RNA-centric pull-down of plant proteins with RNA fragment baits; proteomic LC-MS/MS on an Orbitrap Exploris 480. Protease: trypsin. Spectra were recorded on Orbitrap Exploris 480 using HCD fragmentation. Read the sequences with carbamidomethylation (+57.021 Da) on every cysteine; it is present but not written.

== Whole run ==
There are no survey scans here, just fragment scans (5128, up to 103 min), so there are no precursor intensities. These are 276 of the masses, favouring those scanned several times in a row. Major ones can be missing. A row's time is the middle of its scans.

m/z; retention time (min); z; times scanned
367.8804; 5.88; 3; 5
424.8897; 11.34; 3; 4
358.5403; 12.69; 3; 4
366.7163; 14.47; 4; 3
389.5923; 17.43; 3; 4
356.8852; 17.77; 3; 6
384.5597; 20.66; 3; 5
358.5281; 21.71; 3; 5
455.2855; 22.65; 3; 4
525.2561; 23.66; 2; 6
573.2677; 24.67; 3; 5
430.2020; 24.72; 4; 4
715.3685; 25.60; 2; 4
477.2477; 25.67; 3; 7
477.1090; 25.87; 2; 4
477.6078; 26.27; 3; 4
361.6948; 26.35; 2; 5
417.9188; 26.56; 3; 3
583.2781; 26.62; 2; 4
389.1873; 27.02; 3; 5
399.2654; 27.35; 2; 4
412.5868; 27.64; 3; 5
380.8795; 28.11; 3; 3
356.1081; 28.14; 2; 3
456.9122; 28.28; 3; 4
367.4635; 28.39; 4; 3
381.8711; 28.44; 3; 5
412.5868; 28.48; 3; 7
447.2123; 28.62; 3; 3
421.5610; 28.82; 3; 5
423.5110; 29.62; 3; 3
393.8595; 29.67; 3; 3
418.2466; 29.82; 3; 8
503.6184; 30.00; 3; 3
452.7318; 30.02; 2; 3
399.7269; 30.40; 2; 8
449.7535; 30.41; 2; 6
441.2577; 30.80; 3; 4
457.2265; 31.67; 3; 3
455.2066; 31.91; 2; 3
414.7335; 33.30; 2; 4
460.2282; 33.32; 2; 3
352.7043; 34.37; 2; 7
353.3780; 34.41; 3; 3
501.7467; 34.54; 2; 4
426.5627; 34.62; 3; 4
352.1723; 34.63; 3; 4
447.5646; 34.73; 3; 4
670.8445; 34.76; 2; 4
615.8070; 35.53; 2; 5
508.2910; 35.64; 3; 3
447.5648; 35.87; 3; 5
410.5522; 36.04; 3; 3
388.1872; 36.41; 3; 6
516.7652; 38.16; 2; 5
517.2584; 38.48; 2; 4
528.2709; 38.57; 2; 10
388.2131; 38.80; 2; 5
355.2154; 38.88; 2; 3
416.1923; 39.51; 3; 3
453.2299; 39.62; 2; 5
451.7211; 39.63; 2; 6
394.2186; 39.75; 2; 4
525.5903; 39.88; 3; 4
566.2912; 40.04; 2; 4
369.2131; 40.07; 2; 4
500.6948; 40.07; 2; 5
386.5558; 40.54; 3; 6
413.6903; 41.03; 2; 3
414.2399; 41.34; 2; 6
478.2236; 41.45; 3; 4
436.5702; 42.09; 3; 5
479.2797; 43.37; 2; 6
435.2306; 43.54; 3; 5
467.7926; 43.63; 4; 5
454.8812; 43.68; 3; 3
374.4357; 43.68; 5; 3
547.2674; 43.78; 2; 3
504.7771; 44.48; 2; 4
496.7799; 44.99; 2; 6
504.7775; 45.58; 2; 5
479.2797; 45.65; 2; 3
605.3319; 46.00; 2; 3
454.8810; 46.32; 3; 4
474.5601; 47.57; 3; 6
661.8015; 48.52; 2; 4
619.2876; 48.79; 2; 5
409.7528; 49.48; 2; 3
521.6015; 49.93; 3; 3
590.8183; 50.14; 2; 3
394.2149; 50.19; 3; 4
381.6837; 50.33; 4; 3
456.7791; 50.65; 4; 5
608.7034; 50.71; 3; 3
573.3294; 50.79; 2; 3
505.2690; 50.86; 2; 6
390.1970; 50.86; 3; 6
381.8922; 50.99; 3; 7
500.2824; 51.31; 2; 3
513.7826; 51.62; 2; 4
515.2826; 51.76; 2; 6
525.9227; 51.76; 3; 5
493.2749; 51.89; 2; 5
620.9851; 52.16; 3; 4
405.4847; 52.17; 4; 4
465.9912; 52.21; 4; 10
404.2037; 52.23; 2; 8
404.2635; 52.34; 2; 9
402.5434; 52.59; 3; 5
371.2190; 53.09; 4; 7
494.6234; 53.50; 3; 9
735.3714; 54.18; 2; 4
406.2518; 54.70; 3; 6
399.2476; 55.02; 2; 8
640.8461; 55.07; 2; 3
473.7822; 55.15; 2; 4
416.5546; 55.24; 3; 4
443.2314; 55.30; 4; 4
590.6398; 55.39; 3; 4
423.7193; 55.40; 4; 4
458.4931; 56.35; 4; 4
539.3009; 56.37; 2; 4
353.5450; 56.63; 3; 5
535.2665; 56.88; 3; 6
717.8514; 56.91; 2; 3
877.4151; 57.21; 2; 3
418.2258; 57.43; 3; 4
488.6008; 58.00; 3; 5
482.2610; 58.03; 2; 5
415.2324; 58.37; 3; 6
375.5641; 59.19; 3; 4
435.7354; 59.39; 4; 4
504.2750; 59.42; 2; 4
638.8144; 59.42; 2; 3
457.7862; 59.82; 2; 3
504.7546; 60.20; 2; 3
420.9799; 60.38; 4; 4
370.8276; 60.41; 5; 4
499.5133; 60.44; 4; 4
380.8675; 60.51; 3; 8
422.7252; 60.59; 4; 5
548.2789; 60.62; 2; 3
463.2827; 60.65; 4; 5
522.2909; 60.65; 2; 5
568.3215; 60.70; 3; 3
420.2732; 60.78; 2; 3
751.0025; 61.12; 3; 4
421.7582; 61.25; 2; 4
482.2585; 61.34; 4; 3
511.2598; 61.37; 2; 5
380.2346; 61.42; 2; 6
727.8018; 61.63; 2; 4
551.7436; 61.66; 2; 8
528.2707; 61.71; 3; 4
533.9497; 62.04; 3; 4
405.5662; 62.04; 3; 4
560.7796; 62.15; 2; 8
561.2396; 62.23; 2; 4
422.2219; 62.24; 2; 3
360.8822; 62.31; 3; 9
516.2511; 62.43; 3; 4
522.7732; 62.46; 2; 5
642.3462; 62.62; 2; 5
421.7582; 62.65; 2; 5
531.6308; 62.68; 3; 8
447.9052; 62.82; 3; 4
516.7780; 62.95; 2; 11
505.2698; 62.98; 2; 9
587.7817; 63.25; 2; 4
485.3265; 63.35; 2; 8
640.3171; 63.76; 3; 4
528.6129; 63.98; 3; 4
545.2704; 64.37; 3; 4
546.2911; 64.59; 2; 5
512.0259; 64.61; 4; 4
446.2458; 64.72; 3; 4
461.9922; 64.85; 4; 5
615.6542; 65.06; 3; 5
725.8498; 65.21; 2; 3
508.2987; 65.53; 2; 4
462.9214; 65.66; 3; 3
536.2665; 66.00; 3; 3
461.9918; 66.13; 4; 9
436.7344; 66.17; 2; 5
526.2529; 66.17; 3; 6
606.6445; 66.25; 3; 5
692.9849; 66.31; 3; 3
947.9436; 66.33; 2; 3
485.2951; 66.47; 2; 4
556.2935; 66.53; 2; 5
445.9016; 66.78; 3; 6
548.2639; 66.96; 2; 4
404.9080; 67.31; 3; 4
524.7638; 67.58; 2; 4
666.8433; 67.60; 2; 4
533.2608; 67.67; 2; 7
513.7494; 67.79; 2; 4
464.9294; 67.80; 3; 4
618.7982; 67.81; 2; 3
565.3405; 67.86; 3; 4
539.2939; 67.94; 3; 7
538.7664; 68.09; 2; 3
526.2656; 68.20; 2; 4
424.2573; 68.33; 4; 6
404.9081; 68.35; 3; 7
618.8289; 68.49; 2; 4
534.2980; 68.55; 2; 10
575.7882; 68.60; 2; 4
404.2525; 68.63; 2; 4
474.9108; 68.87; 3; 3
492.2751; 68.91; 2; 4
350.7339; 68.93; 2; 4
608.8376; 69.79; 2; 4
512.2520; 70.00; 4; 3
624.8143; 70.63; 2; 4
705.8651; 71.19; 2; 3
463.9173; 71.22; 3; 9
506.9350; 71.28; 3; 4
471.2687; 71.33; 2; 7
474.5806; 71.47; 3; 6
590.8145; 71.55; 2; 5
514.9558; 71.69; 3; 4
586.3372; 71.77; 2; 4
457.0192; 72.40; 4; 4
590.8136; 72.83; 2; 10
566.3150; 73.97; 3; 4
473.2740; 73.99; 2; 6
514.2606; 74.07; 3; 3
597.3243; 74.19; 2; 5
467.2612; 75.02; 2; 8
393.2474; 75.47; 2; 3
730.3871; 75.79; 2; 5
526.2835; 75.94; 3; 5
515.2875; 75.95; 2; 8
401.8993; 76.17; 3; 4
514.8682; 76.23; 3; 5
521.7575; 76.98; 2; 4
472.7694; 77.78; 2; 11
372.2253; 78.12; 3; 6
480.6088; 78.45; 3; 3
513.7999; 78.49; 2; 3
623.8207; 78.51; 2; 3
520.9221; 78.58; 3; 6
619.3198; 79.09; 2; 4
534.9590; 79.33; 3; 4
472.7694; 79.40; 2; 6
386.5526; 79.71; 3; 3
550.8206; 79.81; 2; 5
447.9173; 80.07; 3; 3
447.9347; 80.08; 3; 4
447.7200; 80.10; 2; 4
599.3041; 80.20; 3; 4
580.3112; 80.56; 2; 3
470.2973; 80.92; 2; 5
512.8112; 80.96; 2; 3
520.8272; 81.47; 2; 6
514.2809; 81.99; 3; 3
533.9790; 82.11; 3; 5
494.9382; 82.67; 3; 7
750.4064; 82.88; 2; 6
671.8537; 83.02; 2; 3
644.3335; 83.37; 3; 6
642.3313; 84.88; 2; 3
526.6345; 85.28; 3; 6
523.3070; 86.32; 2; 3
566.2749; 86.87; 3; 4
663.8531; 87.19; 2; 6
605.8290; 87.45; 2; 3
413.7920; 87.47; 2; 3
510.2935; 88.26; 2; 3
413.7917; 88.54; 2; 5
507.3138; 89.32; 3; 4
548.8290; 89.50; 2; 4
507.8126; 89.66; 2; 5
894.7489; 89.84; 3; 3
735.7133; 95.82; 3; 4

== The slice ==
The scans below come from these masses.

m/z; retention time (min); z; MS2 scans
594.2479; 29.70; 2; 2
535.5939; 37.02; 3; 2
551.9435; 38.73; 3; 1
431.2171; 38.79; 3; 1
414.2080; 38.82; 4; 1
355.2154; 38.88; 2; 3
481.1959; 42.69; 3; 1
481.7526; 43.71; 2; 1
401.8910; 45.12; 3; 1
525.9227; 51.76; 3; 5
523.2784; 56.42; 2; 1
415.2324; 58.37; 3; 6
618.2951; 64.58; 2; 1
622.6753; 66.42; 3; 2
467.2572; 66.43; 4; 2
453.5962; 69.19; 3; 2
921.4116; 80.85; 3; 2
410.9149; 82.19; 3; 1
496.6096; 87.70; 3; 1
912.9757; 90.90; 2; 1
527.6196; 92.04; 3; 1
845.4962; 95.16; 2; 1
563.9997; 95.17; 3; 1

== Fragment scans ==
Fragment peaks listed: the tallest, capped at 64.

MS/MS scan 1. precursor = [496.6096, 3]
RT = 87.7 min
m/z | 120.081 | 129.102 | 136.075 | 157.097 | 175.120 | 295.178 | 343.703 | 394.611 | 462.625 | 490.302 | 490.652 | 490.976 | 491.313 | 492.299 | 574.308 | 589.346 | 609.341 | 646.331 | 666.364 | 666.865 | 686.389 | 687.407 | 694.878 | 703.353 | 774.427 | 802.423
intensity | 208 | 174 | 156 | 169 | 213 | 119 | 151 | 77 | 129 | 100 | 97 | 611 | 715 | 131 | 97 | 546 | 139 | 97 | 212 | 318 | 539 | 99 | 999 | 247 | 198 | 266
Ions assigned: y1 +R (175.120), y4 +GLF (492.299), y5 +P (589.346), y5^2 (295.178), y6 +P (686.389), y6^2 (343.703), y10^2 (609.341), y11^2 +N (666.364), y12^2 +G (694.878), b2 +VG (157.097), b5 +NFR (574.308), b7 +VE (802.423), a2 (129.102), a7 (774.427), F immonium (120.081), y11^2 iso1 (666.865)
Sequence: VGNFRVEPPGLFR
Match probability: 99%

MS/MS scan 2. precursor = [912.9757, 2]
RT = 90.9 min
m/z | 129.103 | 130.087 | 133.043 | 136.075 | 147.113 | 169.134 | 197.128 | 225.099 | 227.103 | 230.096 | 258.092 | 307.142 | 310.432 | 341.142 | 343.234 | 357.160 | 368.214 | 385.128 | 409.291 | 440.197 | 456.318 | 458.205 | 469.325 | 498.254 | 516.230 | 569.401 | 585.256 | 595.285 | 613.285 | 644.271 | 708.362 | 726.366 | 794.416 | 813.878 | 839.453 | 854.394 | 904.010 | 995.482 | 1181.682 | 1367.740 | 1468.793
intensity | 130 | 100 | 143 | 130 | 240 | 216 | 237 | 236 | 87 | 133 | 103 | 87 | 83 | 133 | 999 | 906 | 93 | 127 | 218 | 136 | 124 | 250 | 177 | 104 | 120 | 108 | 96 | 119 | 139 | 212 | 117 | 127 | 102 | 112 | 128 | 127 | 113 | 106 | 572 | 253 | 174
Ions assigned: y1 +K (147.113), y3 +PV (343.234), y4 +I (456.318), y5 +I (569.401), y11 (1181.682), y13 +GE (1367.740), y14 +T (1468.793), b2 +CP (258.092), b3 +V (357.160), b4 +T (458.205), b6 +GE (644.271), y1-H2O (129.103), y1-NH3 (130.087), b4-H2O (440.197), a1 (133.043), a2 (230.096), internal PV-CO (169.134), internal PV (197.128), internal EP (227.103), internal PLTAD (498.254), internal PLTADD (613.285)
Sequence: CPVTGEPLTADDIIPVK
Match probability: 99%

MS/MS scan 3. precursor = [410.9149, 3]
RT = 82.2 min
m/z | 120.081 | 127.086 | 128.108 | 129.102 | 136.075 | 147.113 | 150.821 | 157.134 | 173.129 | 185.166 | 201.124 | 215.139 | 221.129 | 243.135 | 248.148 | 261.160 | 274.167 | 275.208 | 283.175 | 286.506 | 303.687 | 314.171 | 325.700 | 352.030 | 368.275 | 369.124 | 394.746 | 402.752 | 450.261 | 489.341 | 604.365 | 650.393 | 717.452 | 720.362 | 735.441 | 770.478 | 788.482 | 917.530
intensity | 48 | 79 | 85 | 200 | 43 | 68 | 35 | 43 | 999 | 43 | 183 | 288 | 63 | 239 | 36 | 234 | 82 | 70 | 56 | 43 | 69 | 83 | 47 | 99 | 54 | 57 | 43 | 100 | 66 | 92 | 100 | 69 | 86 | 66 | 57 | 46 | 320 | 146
Ions assigned: y1 +K (147.113), y2 +K (275.208), y4 +TL (489.341), y5 +D (604.365), y6 +L (717.452), y7 +A (788.482), y7^2 (394.746), y8 +E (917.530), b2 +TV (201.124), y1-H2O (129.102), y7-H2O (770.478), y8-H2O^2 (450.261), a2 (173.129), internal TL (215.139), internal LE (243.135), internal LEA (314.171)
Sequence: TVLEALDTLKK
Match probability: 99%

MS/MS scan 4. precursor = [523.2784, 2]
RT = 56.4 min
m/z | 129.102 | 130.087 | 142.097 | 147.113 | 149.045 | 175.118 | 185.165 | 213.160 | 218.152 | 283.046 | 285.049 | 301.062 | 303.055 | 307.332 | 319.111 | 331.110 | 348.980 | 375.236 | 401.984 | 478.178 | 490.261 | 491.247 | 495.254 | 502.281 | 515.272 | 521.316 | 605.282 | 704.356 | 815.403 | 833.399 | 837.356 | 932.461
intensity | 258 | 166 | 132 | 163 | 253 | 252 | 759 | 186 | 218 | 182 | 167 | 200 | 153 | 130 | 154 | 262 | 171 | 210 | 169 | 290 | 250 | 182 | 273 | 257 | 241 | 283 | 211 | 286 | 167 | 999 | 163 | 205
Ions assigned: y1 +R (175.118), y3 +VT (375.236), y4 +D (490.261), y5 +D (605.282), y6 +V (704.356), y7 +E (833.399), y8 +V (932.461), b2 +IV (213.160), y7-H2O (815.403), a2 (185.165)
Sequence: IVEVDDVTR
Match probability: 99%

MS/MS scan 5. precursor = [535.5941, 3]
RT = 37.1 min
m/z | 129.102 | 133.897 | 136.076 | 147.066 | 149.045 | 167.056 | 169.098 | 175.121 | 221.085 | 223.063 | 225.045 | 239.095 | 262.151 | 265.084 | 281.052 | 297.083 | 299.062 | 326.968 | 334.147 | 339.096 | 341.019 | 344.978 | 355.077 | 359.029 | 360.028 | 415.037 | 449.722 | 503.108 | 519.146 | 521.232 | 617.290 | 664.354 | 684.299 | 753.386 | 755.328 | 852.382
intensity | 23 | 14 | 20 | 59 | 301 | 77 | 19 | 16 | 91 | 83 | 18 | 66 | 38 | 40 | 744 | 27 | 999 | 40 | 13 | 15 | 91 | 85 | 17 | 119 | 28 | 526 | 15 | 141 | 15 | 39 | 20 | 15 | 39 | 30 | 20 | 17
Ions assigned: y1 +R (175.121), y2 +S (262.151), y5 +GSD (521.232), y6 +Y (684.299), y7 +A (755.328), y8 +P (852.382), b8 (753.386), b7-H2O (664.354), Y immonium (136.076)
Sequence: KPSNPASAPAYGSDSR
Match probability: 90%

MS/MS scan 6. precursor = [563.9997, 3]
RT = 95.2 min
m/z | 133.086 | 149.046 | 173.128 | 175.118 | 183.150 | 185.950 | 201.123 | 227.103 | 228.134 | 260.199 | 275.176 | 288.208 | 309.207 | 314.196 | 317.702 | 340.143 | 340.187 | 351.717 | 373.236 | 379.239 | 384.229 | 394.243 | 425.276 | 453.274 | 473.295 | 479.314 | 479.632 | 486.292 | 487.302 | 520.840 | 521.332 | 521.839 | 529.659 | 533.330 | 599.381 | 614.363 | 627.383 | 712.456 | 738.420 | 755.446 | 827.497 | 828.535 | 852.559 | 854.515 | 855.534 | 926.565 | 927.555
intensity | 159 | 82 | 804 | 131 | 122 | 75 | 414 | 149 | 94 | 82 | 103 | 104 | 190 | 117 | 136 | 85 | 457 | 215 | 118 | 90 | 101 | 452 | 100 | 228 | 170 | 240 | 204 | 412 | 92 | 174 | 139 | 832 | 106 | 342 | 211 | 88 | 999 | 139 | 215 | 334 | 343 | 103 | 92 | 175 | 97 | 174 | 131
Ions assigned: y1 +R (175.118), y2 +L (288.208), y5 +PEI (627.383), y5^2 (314.196), y6 +Q (755.446), y7 +V (854.515), b2 +IN (228.134), b4 +GV (384.229), y6-NH3 (738.420), internal PIE (340.187), internal PIEL (453.274)
Sequence: INGVPIELVQPEILR
Match probability: 99%

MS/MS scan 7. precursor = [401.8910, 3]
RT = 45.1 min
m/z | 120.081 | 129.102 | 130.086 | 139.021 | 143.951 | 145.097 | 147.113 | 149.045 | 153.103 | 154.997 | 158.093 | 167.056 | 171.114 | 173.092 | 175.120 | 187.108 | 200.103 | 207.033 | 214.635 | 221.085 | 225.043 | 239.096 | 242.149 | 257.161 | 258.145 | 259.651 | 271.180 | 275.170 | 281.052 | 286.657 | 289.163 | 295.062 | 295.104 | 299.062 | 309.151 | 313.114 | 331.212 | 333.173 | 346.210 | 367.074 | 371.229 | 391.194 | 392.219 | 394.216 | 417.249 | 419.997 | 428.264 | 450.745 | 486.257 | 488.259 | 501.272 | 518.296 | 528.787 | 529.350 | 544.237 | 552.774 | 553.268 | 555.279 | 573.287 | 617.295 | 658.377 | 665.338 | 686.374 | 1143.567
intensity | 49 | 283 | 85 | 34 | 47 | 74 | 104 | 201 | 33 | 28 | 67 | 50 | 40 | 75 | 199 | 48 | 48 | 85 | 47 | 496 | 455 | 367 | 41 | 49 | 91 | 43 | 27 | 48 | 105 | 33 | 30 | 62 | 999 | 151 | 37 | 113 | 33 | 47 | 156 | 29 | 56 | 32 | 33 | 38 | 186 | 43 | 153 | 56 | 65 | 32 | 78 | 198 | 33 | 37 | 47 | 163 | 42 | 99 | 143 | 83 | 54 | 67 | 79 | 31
Ions assigned: y1 +K (147.113), y2 +Q (275.170), y3 +A (346.210), y4 +A (417.249), y5 +T (518.296), y5^2 (259.651), b3 +KLE (371.229), b4 +D (486.257), b5 +S (573.287), b6 +L (686.374), b7^2 +T (394.216), y1-H2O (129.102), y1-NH3 (130.086), y2-H2O (257.161), y2-NH3 (258.145), y5-NH3 (501.272), b5-H2O (555.279), a6 (658.377)
Sequence: KLEDSLTAAQK
Match probability: 99%

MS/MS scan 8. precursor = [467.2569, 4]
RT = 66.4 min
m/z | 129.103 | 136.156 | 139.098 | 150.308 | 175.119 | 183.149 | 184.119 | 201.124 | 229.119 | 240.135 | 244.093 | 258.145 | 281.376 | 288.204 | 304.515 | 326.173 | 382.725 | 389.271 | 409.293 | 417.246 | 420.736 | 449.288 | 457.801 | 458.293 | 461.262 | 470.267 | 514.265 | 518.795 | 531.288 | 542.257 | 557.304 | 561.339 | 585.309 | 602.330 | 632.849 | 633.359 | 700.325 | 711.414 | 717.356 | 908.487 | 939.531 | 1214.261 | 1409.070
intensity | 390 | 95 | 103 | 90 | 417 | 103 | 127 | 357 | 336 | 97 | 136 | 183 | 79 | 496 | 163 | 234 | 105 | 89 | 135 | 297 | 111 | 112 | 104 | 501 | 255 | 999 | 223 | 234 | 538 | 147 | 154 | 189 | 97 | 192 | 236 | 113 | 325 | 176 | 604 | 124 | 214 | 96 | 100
Ions assigned: y1 +R (175.119), y2 +I (288.204), y3 +E (417.246), y4 +N (531.288), y5 +A (602.330), y6 +D (717.356), b2 +VE (229.119), b8 (939.531), b8^2 (470.267), b9^2 +P (518.795), b11^2 +ID (632.849), y4-NH3 (514.265), y5-NH3 (585.309), y6-NH3 (700.325), b8-H2O^2 (461.262), a2 (201.124), internal EK-H2O (240.135), internal NE (244.093), internal EK (258.145), internal PID (326.173)
Sequence: VEKPRVETPIDANEIR
Match probability: 99%

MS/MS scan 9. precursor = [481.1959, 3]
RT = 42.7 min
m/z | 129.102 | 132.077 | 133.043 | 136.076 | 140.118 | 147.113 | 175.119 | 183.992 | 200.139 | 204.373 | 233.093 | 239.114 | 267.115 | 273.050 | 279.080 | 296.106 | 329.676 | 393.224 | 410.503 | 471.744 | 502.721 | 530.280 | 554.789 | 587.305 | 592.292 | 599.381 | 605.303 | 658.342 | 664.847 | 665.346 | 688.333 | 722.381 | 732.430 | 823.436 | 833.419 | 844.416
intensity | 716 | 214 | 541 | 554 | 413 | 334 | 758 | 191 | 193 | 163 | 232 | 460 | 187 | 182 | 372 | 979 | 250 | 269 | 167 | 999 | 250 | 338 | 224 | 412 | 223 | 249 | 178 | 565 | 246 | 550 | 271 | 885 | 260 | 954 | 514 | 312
Ions assigned: y1 +R (175.119), y3 +FA (393.224), y4 +H (530.280), y5 +G (587.305), y6 +A (658.342), y6^2 (329.676), y8 +GE (844.416), y9^2 +C (502.721), a1 (133.043), a2 (296.106), Y immonium (136.076)
Sequence: CYNCGEAGHFAR
Match probability: 99%

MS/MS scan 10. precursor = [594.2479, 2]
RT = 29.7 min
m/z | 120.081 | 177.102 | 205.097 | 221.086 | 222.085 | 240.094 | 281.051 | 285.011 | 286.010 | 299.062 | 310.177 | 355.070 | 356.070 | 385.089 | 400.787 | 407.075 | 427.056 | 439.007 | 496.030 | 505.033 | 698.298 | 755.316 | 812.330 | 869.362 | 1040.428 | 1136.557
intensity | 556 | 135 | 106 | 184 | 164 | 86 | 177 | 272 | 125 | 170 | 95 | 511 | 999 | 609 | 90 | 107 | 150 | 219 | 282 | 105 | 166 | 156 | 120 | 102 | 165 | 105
Ions assigned: y2 +YK (310.177), y7 (698.298), y8 +G (755.316), y9 +G (812.330), y10 +G (869.362), y13 +GGG (1040.428), b2 +FG (205.097), a2 (177.102), F immonium (120.081)
Sequence: FGGGGGGGGGGCYK
Match probability: 99%

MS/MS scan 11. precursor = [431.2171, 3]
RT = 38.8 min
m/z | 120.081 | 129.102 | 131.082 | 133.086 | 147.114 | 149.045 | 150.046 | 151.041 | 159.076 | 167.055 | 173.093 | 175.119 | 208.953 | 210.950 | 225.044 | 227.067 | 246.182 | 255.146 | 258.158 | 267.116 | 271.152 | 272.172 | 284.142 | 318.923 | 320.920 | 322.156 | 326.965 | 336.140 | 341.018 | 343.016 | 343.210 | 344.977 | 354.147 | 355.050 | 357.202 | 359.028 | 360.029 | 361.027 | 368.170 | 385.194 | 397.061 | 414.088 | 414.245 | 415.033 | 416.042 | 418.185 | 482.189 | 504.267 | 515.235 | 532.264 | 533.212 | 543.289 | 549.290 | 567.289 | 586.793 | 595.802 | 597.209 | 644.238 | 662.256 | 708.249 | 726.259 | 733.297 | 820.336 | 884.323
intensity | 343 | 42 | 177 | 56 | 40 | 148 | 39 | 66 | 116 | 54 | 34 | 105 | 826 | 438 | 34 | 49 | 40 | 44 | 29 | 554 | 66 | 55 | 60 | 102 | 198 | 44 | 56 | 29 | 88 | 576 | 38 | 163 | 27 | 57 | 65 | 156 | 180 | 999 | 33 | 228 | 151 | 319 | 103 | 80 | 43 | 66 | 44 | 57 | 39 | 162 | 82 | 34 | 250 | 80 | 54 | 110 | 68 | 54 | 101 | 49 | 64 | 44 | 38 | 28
Ions assigned: y1 +R (175.119), y2 +P (272.172), y3 +A (343.210), y4 +A (414.245), y5 +E (543.289), y10^2 (567.289), y11^2 +G (595.802), b2 +TG (159.076), y2-NH3 (255.146), y11-H2O^2 (586.793), a2 (131.082), F immonium (120.081)
Sequence: TGFREGTEAAPR
Match probability: 90%

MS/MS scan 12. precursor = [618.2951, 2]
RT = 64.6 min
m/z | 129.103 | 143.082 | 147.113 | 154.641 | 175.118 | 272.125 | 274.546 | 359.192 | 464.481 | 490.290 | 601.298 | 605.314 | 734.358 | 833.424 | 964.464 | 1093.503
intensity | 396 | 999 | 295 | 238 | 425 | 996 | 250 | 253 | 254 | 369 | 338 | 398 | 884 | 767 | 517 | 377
Ions assigned: y1 +K (147.113), y4 +LET (490.290), y5 +N[+0.9840] (605.314), y6 +E (734.358), y7 +V (833.424), y8 +M (964.464), y9 +E (1093.503), b2 +AA (143.082), b3 +E (272.125), y1-H2O (129.103), y3-H2O (359.192)
Sequence: AAEMVEN[+0.9840]LETK
Match probability: 98%

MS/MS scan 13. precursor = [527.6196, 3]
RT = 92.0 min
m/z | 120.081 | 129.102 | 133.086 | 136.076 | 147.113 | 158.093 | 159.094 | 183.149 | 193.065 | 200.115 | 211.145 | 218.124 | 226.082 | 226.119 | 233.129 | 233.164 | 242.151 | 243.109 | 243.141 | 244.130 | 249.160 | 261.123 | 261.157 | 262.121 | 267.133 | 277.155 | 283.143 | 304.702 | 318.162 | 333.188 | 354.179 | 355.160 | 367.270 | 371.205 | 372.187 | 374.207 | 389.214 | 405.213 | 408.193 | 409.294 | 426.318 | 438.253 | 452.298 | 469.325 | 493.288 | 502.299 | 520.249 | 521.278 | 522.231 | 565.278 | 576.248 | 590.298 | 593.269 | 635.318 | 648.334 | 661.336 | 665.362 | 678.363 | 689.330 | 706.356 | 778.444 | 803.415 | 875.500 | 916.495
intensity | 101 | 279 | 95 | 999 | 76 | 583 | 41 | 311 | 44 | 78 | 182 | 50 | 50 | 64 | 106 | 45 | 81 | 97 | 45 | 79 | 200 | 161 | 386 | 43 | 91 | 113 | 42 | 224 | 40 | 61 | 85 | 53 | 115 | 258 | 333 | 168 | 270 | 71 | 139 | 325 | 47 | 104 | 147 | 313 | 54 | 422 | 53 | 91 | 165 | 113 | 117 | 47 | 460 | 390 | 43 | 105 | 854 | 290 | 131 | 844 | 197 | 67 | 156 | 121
Ions assigned: y1 +K (147.113), y2 +N (261.157), y3 +Q (389.214), y4 +L (502.299), y5 +Y (665.362), y5^2 (333.188), y6 +I (778.444), y7 +P (875.500), y7^2 (438.253), b2 +IP (211.145), b3 +Y (374.207), b4 +F (521.278), b5 +N (635.318), b6 +A (706.356), b7 +P (803.415), b8 +I (916.495), y1-H2O (129.102), y2-NH3 (244.130), y3-H2O (371.205), y3-NH3 (372.187), y4-NH3^2 (243.141), y5-NH3 (648.334), b6-NH3 (689.330), a2 (183.149), a6 (678.363), internal PY-CO (233.129), internal LQ (242.151), internal QN (243.109), internal IY-CO (249.160), internal PY (261.123), internal FN (262.121), internal IY (277.155), internal NAP (283.143), internal YLQ (405.213), internal PYF (408.193), internal PYFNA (593.269), F immonium (120.081), Y immonium (136.076)
Sequence: IPYFNAPIYLQNK
Match probability: 98%

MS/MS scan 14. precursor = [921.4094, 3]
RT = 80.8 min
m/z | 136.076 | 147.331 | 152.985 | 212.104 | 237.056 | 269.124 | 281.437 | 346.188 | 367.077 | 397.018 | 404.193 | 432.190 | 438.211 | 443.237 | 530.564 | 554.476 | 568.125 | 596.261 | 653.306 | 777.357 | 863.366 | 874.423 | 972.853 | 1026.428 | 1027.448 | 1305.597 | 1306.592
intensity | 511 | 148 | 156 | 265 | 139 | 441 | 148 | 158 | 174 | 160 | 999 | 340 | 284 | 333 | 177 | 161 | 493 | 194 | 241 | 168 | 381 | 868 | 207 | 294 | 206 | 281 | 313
Ions assigned: -
Sequence: unassigned

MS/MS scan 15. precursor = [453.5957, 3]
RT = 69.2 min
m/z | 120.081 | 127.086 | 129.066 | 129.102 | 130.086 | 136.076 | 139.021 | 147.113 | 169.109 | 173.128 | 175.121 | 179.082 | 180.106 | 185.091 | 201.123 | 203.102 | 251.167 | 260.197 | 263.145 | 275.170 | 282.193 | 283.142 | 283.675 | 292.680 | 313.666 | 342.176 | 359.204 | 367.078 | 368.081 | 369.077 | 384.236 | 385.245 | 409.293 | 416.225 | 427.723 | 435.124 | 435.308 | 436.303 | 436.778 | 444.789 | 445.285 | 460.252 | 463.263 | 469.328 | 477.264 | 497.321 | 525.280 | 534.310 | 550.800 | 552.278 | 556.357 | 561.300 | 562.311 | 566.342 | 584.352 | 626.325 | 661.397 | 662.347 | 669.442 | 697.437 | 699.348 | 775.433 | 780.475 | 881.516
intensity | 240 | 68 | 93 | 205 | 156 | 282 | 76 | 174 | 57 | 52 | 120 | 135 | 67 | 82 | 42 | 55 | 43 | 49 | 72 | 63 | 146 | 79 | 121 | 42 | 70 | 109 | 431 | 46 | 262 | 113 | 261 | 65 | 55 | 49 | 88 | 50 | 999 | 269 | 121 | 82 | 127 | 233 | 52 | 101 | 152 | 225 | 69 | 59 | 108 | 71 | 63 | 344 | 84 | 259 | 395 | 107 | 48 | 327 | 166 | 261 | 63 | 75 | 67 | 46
Ions assigned: y1 +R (175.121), y3 +PS (359.204), y3^2 (180.106), y4 +T (460.252), y5 +T (561.300), y6 +T (662.347), y7 +L (775.433), b3 +RIN (384.236), b4 +L (497.321), b5 +S (584.352), b5^2 (292.680), b6 +L (697.437), y3-NH3 (342.176), b2-NH3^2 (127.086), b5-H2O (566.342), b5-H2O^2 (283.675), b7-H2O (780.475), b8-H2O (881.516), a4 (469.328), a5 (556.357), a6 (669.442)
Sequence: RINLSLTTTPSR
Match probability: 99%

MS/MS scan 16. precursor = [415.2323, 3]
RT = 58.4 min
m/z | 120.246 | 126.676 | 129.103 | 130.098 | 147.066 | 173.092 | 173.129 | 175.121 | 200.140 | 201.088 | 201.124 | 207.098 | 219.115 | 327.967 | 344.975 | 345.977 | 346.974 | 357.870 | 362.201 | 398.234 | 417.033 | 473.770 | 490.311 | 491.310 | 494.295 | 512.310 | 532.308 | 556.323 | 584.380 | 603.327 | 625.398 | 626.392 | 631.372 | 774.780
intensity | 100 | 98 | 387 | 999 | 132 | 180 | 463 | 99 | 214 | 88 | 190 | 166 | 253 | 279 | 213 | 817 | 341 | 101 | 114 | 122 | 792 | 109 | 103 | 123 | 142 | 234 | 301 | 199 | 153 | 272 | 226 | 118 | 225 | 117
Ions assigned: -
Sequence: not identified

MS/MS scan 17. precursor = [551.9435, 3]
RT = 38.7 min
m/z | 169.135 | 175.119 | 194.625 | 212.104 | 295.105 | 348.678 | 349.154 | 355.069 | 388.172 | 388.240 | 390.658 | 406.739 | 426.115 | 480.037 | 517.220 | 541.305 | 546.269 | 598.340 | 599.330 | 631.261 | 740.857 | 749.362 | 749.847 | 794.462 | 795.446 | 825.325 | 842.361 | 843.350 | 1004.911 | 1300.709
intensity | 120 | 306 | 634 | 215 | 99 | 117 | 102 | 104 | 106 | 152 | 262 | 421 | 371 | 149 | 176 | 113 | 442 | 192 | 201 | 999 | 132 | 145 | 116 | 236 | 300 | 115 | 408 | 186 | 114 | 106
Ions assigned: y1 +R (175.119), y3 +GR (388.240), y3^2 (194.625), y7^2 (406.739), y13^2 (749.362), b3 +RAC (388.172), b4 +E (517.220), b5 +N (631.261), b7 +PN (842.361), y5-H2O (598.340), y5-NH3 (599.330), y7-H2O (794.462), y7-NH3 (795.446), y13-NH3^2 (740.857), b7-NH3 (825.325), p-NH3^3 (546.269), internal NP (212.104)
Sequence: RACENPNPVIDGRR
Match probability: 99%

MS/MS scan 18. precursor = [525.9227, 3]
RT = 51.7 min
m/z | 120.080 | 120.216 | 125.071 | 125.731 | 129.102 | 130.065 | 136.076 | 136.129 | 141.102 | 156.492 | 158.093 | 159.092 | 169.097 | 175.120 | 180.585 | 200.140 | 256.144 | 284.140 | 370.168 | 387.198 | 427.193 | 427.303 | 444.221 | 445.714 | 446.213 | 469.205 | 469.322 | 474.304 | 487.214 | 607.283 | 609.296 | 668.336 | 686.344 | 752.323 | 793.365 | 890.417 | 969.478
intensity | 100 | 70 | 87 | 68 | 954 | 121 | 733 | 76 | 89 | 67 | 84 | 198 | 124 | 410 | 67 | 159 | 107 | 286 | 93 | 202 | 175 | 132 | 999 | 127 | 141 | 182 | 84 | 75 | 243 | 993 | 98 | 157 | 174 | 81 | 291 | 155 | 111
Ions assigned: y1 +R (175.120), y3 +PD (387.198), y4 +G (444.221), y5 +Y (607.283), y6 +W (793.365), y7 +P (890.417), y7^2 (445.714), b2 +AK (200.140), b8 (686.344), b10 +PW (969.478), y1-NH3 (158.093), y3-NH3 (370.168), y4-NH3 (427.193), b8-H2O (668.336), internal PA-CO (141.102), internal PA (169.097), internal PW-CO (256.144), internal PW (284.140), internal PASSGS (487.214), Y immonium (136.076), W immonium (159.092), y7^2 iso1 (446.213)
Sequence: AKPASSGSPWYGPDR
Match probability: 98%

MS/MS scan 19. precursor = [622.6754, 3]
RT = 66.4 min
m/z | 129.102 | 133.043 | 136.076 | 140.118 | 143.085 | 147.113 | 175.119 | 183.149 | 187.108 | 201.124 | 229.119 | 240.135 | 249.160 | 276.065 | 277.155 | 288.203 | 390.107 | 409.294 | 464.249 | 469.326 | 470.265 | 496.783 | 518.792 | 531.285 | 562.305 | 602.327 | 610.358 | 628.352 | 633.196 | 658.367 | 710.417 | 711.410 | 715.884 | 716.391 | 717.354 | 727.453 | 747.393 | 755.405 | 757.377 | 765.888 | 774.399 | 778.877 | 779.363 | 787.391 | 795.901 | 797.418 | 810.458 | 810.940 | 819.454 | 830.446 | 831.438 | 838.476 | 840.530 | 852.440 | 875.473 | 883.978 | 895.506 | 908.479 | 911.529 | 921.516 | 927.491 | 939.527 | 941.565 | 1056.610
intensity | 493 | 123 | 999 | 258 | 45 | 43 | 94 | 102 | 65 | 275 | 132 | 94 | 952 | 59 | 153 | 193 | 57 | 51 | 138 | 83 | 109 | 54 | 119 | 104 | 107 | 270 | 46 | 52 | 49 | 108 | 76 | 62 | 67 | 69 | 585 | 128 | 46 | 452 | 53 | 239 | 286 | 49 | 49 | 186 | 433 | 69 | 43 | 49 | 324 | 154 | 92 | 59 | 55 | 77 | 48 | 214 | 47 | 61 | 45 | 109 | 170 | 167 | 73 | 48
The same neutral mass as scan 8, in a different charge state and at about the same time. Recurring here: scan 8's b8, b8^2, b9^2, y1, y2, y4, y5 and y6.
Ions assigned: y1 +R (175.119), y2 +I (288.203), y4 +NE (531.285), y5 +A (602.327), y6 +D (717.354), y7 +I (830.446), y8 +P (927.491), y8^2 (464.249), y13^2 (755.405), y14^2 +K (819.454), y15^2 +E (883.978), b2 +VE (229.119), b7 (838.476), b8 +T (939.527), b8^2 (470.265), b9^2 +P (518.792), y14-H2O^2 (810.458), y14-NH3^2 (810.940), y15-NH3^2 (875.473), b8-H2O (921.516), b13-H2O^2 (716.391), a2 (201.124), a8 (911.529)
Sequence: VEKPRVETPIDANEIR
Match probability: 99%

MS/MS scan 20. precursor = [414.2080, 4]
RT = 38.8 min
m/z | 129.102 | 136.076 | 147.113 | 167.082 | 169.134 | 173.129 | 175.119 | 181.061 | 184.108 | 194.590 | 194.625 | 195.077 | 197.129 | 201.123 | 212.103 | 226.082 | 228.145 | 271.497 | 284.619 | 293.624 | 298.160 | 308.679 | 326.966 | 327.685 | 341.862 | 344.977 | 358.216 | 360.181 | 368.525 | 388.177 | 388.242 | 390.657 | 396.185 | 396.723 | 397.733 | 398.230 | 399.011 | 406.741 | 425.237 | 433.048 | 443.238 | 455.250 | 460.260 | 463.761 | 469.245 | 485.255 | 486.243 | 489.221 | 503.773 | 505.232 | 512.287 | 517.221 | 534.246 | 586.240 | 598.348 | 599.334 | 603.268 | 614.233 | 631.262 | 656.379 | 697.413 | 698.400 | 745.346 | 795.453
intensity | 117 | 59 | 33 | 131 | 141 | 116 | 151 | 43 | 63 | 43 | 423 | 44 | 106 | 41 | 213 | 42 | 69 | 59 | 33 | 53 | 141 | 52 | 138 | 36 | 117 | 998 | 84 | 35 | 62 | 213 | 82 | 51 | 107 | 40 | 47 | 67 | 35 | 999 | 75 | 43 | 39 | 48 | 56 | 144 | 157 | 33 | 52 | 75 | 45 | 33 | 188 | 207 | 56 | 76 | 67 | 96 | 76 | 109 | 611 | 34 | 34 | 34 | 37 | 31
The same neutral mass as scan 17, in a different charge state and at about the same time. Recurring here: scan 17's b3, b4, b5, y1, y3, y3^2 and y7^2.
Ions assigned: y1 +R (175.119), y3 +GR (388.242), y3^2 (194.625), y5^2 +ID (308.679), y6^2 +V (358.216), y7^2 +P (406.741), y7^3 (271.497), y8^2 +N (463.761), y9^2 +P (512.287), y9^3 (341.862), b2 +RA (228.145), b3 +C (388.177), b3^2 (194.590), b4 +E (517.221), b5 +N (631.262), y4-H2O (485.255), y4-NH3 (486.243), y5-H2O (598.348), y6-H2O (697.413), y6-NH3 (698.400), y7-NH3 (795.453), y7-H2O^2 (397.733), y7-NH3^2 (398.230), y8-NH3^2 (455.250), y9-NH3^2 (503.773), b5-NH3 (614.233), a3 (360.181), a4 (489.221), a5 (603.268), internal PV-CO (169.134), internal NP-CO (184.108), internal PV (197.129), internal NP (212.103), internal PVID (425.237)
Sequence: RACENPNPVIDGRR
Match probability: 90%

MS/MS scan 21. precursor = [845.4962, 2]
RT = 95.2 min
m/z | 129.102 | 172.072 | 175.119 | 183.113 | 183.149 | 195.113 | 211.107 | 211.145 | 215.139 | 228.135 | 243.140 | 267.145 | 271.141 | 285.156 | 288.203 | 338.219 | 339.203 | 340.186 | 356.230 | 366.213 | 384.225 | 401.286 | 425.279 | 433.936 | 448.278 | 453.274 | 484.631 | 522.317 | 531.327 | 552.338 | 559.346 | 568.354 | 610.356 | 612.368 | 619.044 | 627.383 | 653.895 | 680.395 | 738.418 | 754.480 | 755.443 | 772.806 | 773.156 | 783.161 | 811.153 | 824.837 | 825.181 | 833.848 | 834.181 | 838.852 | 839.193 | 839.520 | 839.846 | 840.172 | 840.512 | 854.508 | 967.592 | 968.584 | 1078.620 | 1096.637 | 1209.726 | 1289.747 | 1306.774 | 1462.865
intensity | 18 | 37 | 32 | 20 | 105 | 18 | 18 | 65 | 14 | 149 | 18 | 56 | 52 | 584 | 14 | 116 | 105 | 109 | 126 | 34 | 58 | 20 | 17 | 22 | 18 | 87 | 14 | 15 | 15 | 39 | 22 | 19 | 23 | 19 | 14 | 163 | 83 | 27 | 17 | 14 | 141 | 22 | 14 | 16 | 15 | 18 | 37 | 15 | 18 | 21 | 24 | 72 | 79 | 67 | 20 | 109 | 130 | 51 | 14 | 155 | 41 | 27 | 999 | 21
Same neutral mass as scan 6, at another charge and at about the same time. Recurring here: that scan's b2, b4, y1, y2, y5, y6 and y7.
Ions assigned: y1 +R (175.119), y2 +L (288.203), y3 +I (401.286), y5 +PE (627.383), y6 +Q (755.443), y7 +V (854.508), y8 +L (967.592), y9 +E (1096.637), y10 +I (1209.726), y11 +P (1306.774), y11^2 (653.895), y13 +GV (1462.865), b2 +IN (228.135), b3 +G (285.156), b4 +V (384.225), y5-NH3 (610.356), y6-NH3 (738.418), y9-H2O (1078.620), y11-NH3 (1289.747), b2-NH3 (211.107), b3-H2O (267.145), b4-H2O (366.213), a4 (356.230), internal NG (172.072), internal PI-CO (183.149), internal PI (211.145), internal NGV (271.141), internal PIE (340.186), internal PIEL (453.274), internal PIELV (552.338), internal PIELVQ (680.395)
Sequence: INGVPIELVQPEILR
Match probability: 99%

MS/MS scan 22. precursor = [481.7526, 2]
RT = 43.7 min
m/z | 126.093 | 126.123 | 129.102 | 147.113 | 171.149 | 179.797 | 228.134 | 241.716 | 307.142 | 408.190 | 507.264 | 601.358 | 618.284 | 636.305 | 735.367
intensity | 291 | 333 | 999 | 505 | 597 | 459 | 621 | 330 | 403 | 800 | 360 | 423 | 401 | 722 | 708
Ions assigned: y1 +K (147.113), y2 +C (307.142), y3 +T (408.190), y4 +V (507.264), y5 +E (636.305), y6 +V (735.367), b3 +GAV (228.134), y1-H2O (129.102), y5-H2O (618.284)
Sequence: GAVVEVTCK
Match probability: 98%

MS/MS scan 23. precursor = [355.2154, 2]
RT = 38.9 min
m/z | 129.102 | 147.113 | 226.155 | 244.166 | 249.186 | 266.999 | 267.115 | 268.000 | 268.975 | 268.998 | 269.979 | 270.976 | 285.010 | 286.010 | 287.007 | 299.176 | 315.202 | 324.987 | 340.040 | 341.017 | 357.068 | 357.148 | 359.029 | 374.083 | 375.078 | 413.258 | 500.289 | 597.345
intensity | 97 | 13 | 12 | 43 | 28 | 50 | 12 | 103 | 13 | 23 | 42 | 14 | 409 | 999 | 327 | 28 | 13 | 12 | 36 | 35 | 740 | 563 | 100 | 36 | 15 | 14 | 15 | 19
Ions assigned: y1 +K (147.113), y2 +P (244.166), y3 +A (315.202), y1-H2O (129.102), y2-H2O (226.155)
Sequence: LPSPAPK
Match probability: 50%
Alternative assignments: another sequence or form - 50%

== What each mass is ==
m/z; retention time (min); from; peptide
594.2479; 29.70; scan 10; FGGGGGGGGGGCYK
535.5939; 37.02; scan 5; KPSNPASAPAYGSDSR
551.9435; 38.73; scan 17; RACENPNPVIDGRR
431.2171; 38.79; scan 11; TGFREGTEAAPR
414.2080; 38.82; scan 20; RACENPNPVIDGRR
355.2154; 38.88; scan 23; LPSPAPK (uncertain)
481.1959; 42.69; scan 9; CYNCGEAGHFAR
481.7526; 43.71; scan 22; GAVVEVTCK
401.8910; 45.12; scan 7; KLEDSLTAAQK
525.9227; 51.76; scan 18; AKPASSGSPWYGPDR
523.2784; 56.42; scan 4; IVEVDDVTR
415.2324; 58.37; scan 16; unassigned
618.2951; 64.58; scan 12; AAEMVEN[+0.9840]LETK
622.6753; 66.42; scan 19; VEKPRVETPIDANEIR
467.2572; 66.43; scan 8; VEKPRVETPIDANEIR
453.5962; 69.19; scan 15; RINLSLTTTPSR
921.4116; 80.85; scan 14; unassigned
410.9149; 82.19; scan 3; TVLEALDTLKK
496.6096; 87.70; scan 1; VGNFRVEPPGLFR
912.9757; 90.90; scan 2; CPVTGEPLTADDIIPVK
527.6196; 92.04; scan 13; IPYFNAPIYLQNK
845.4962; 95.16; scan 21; INGVPIELVQPEILR
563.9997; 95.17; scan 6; INGVPIELVQPEILR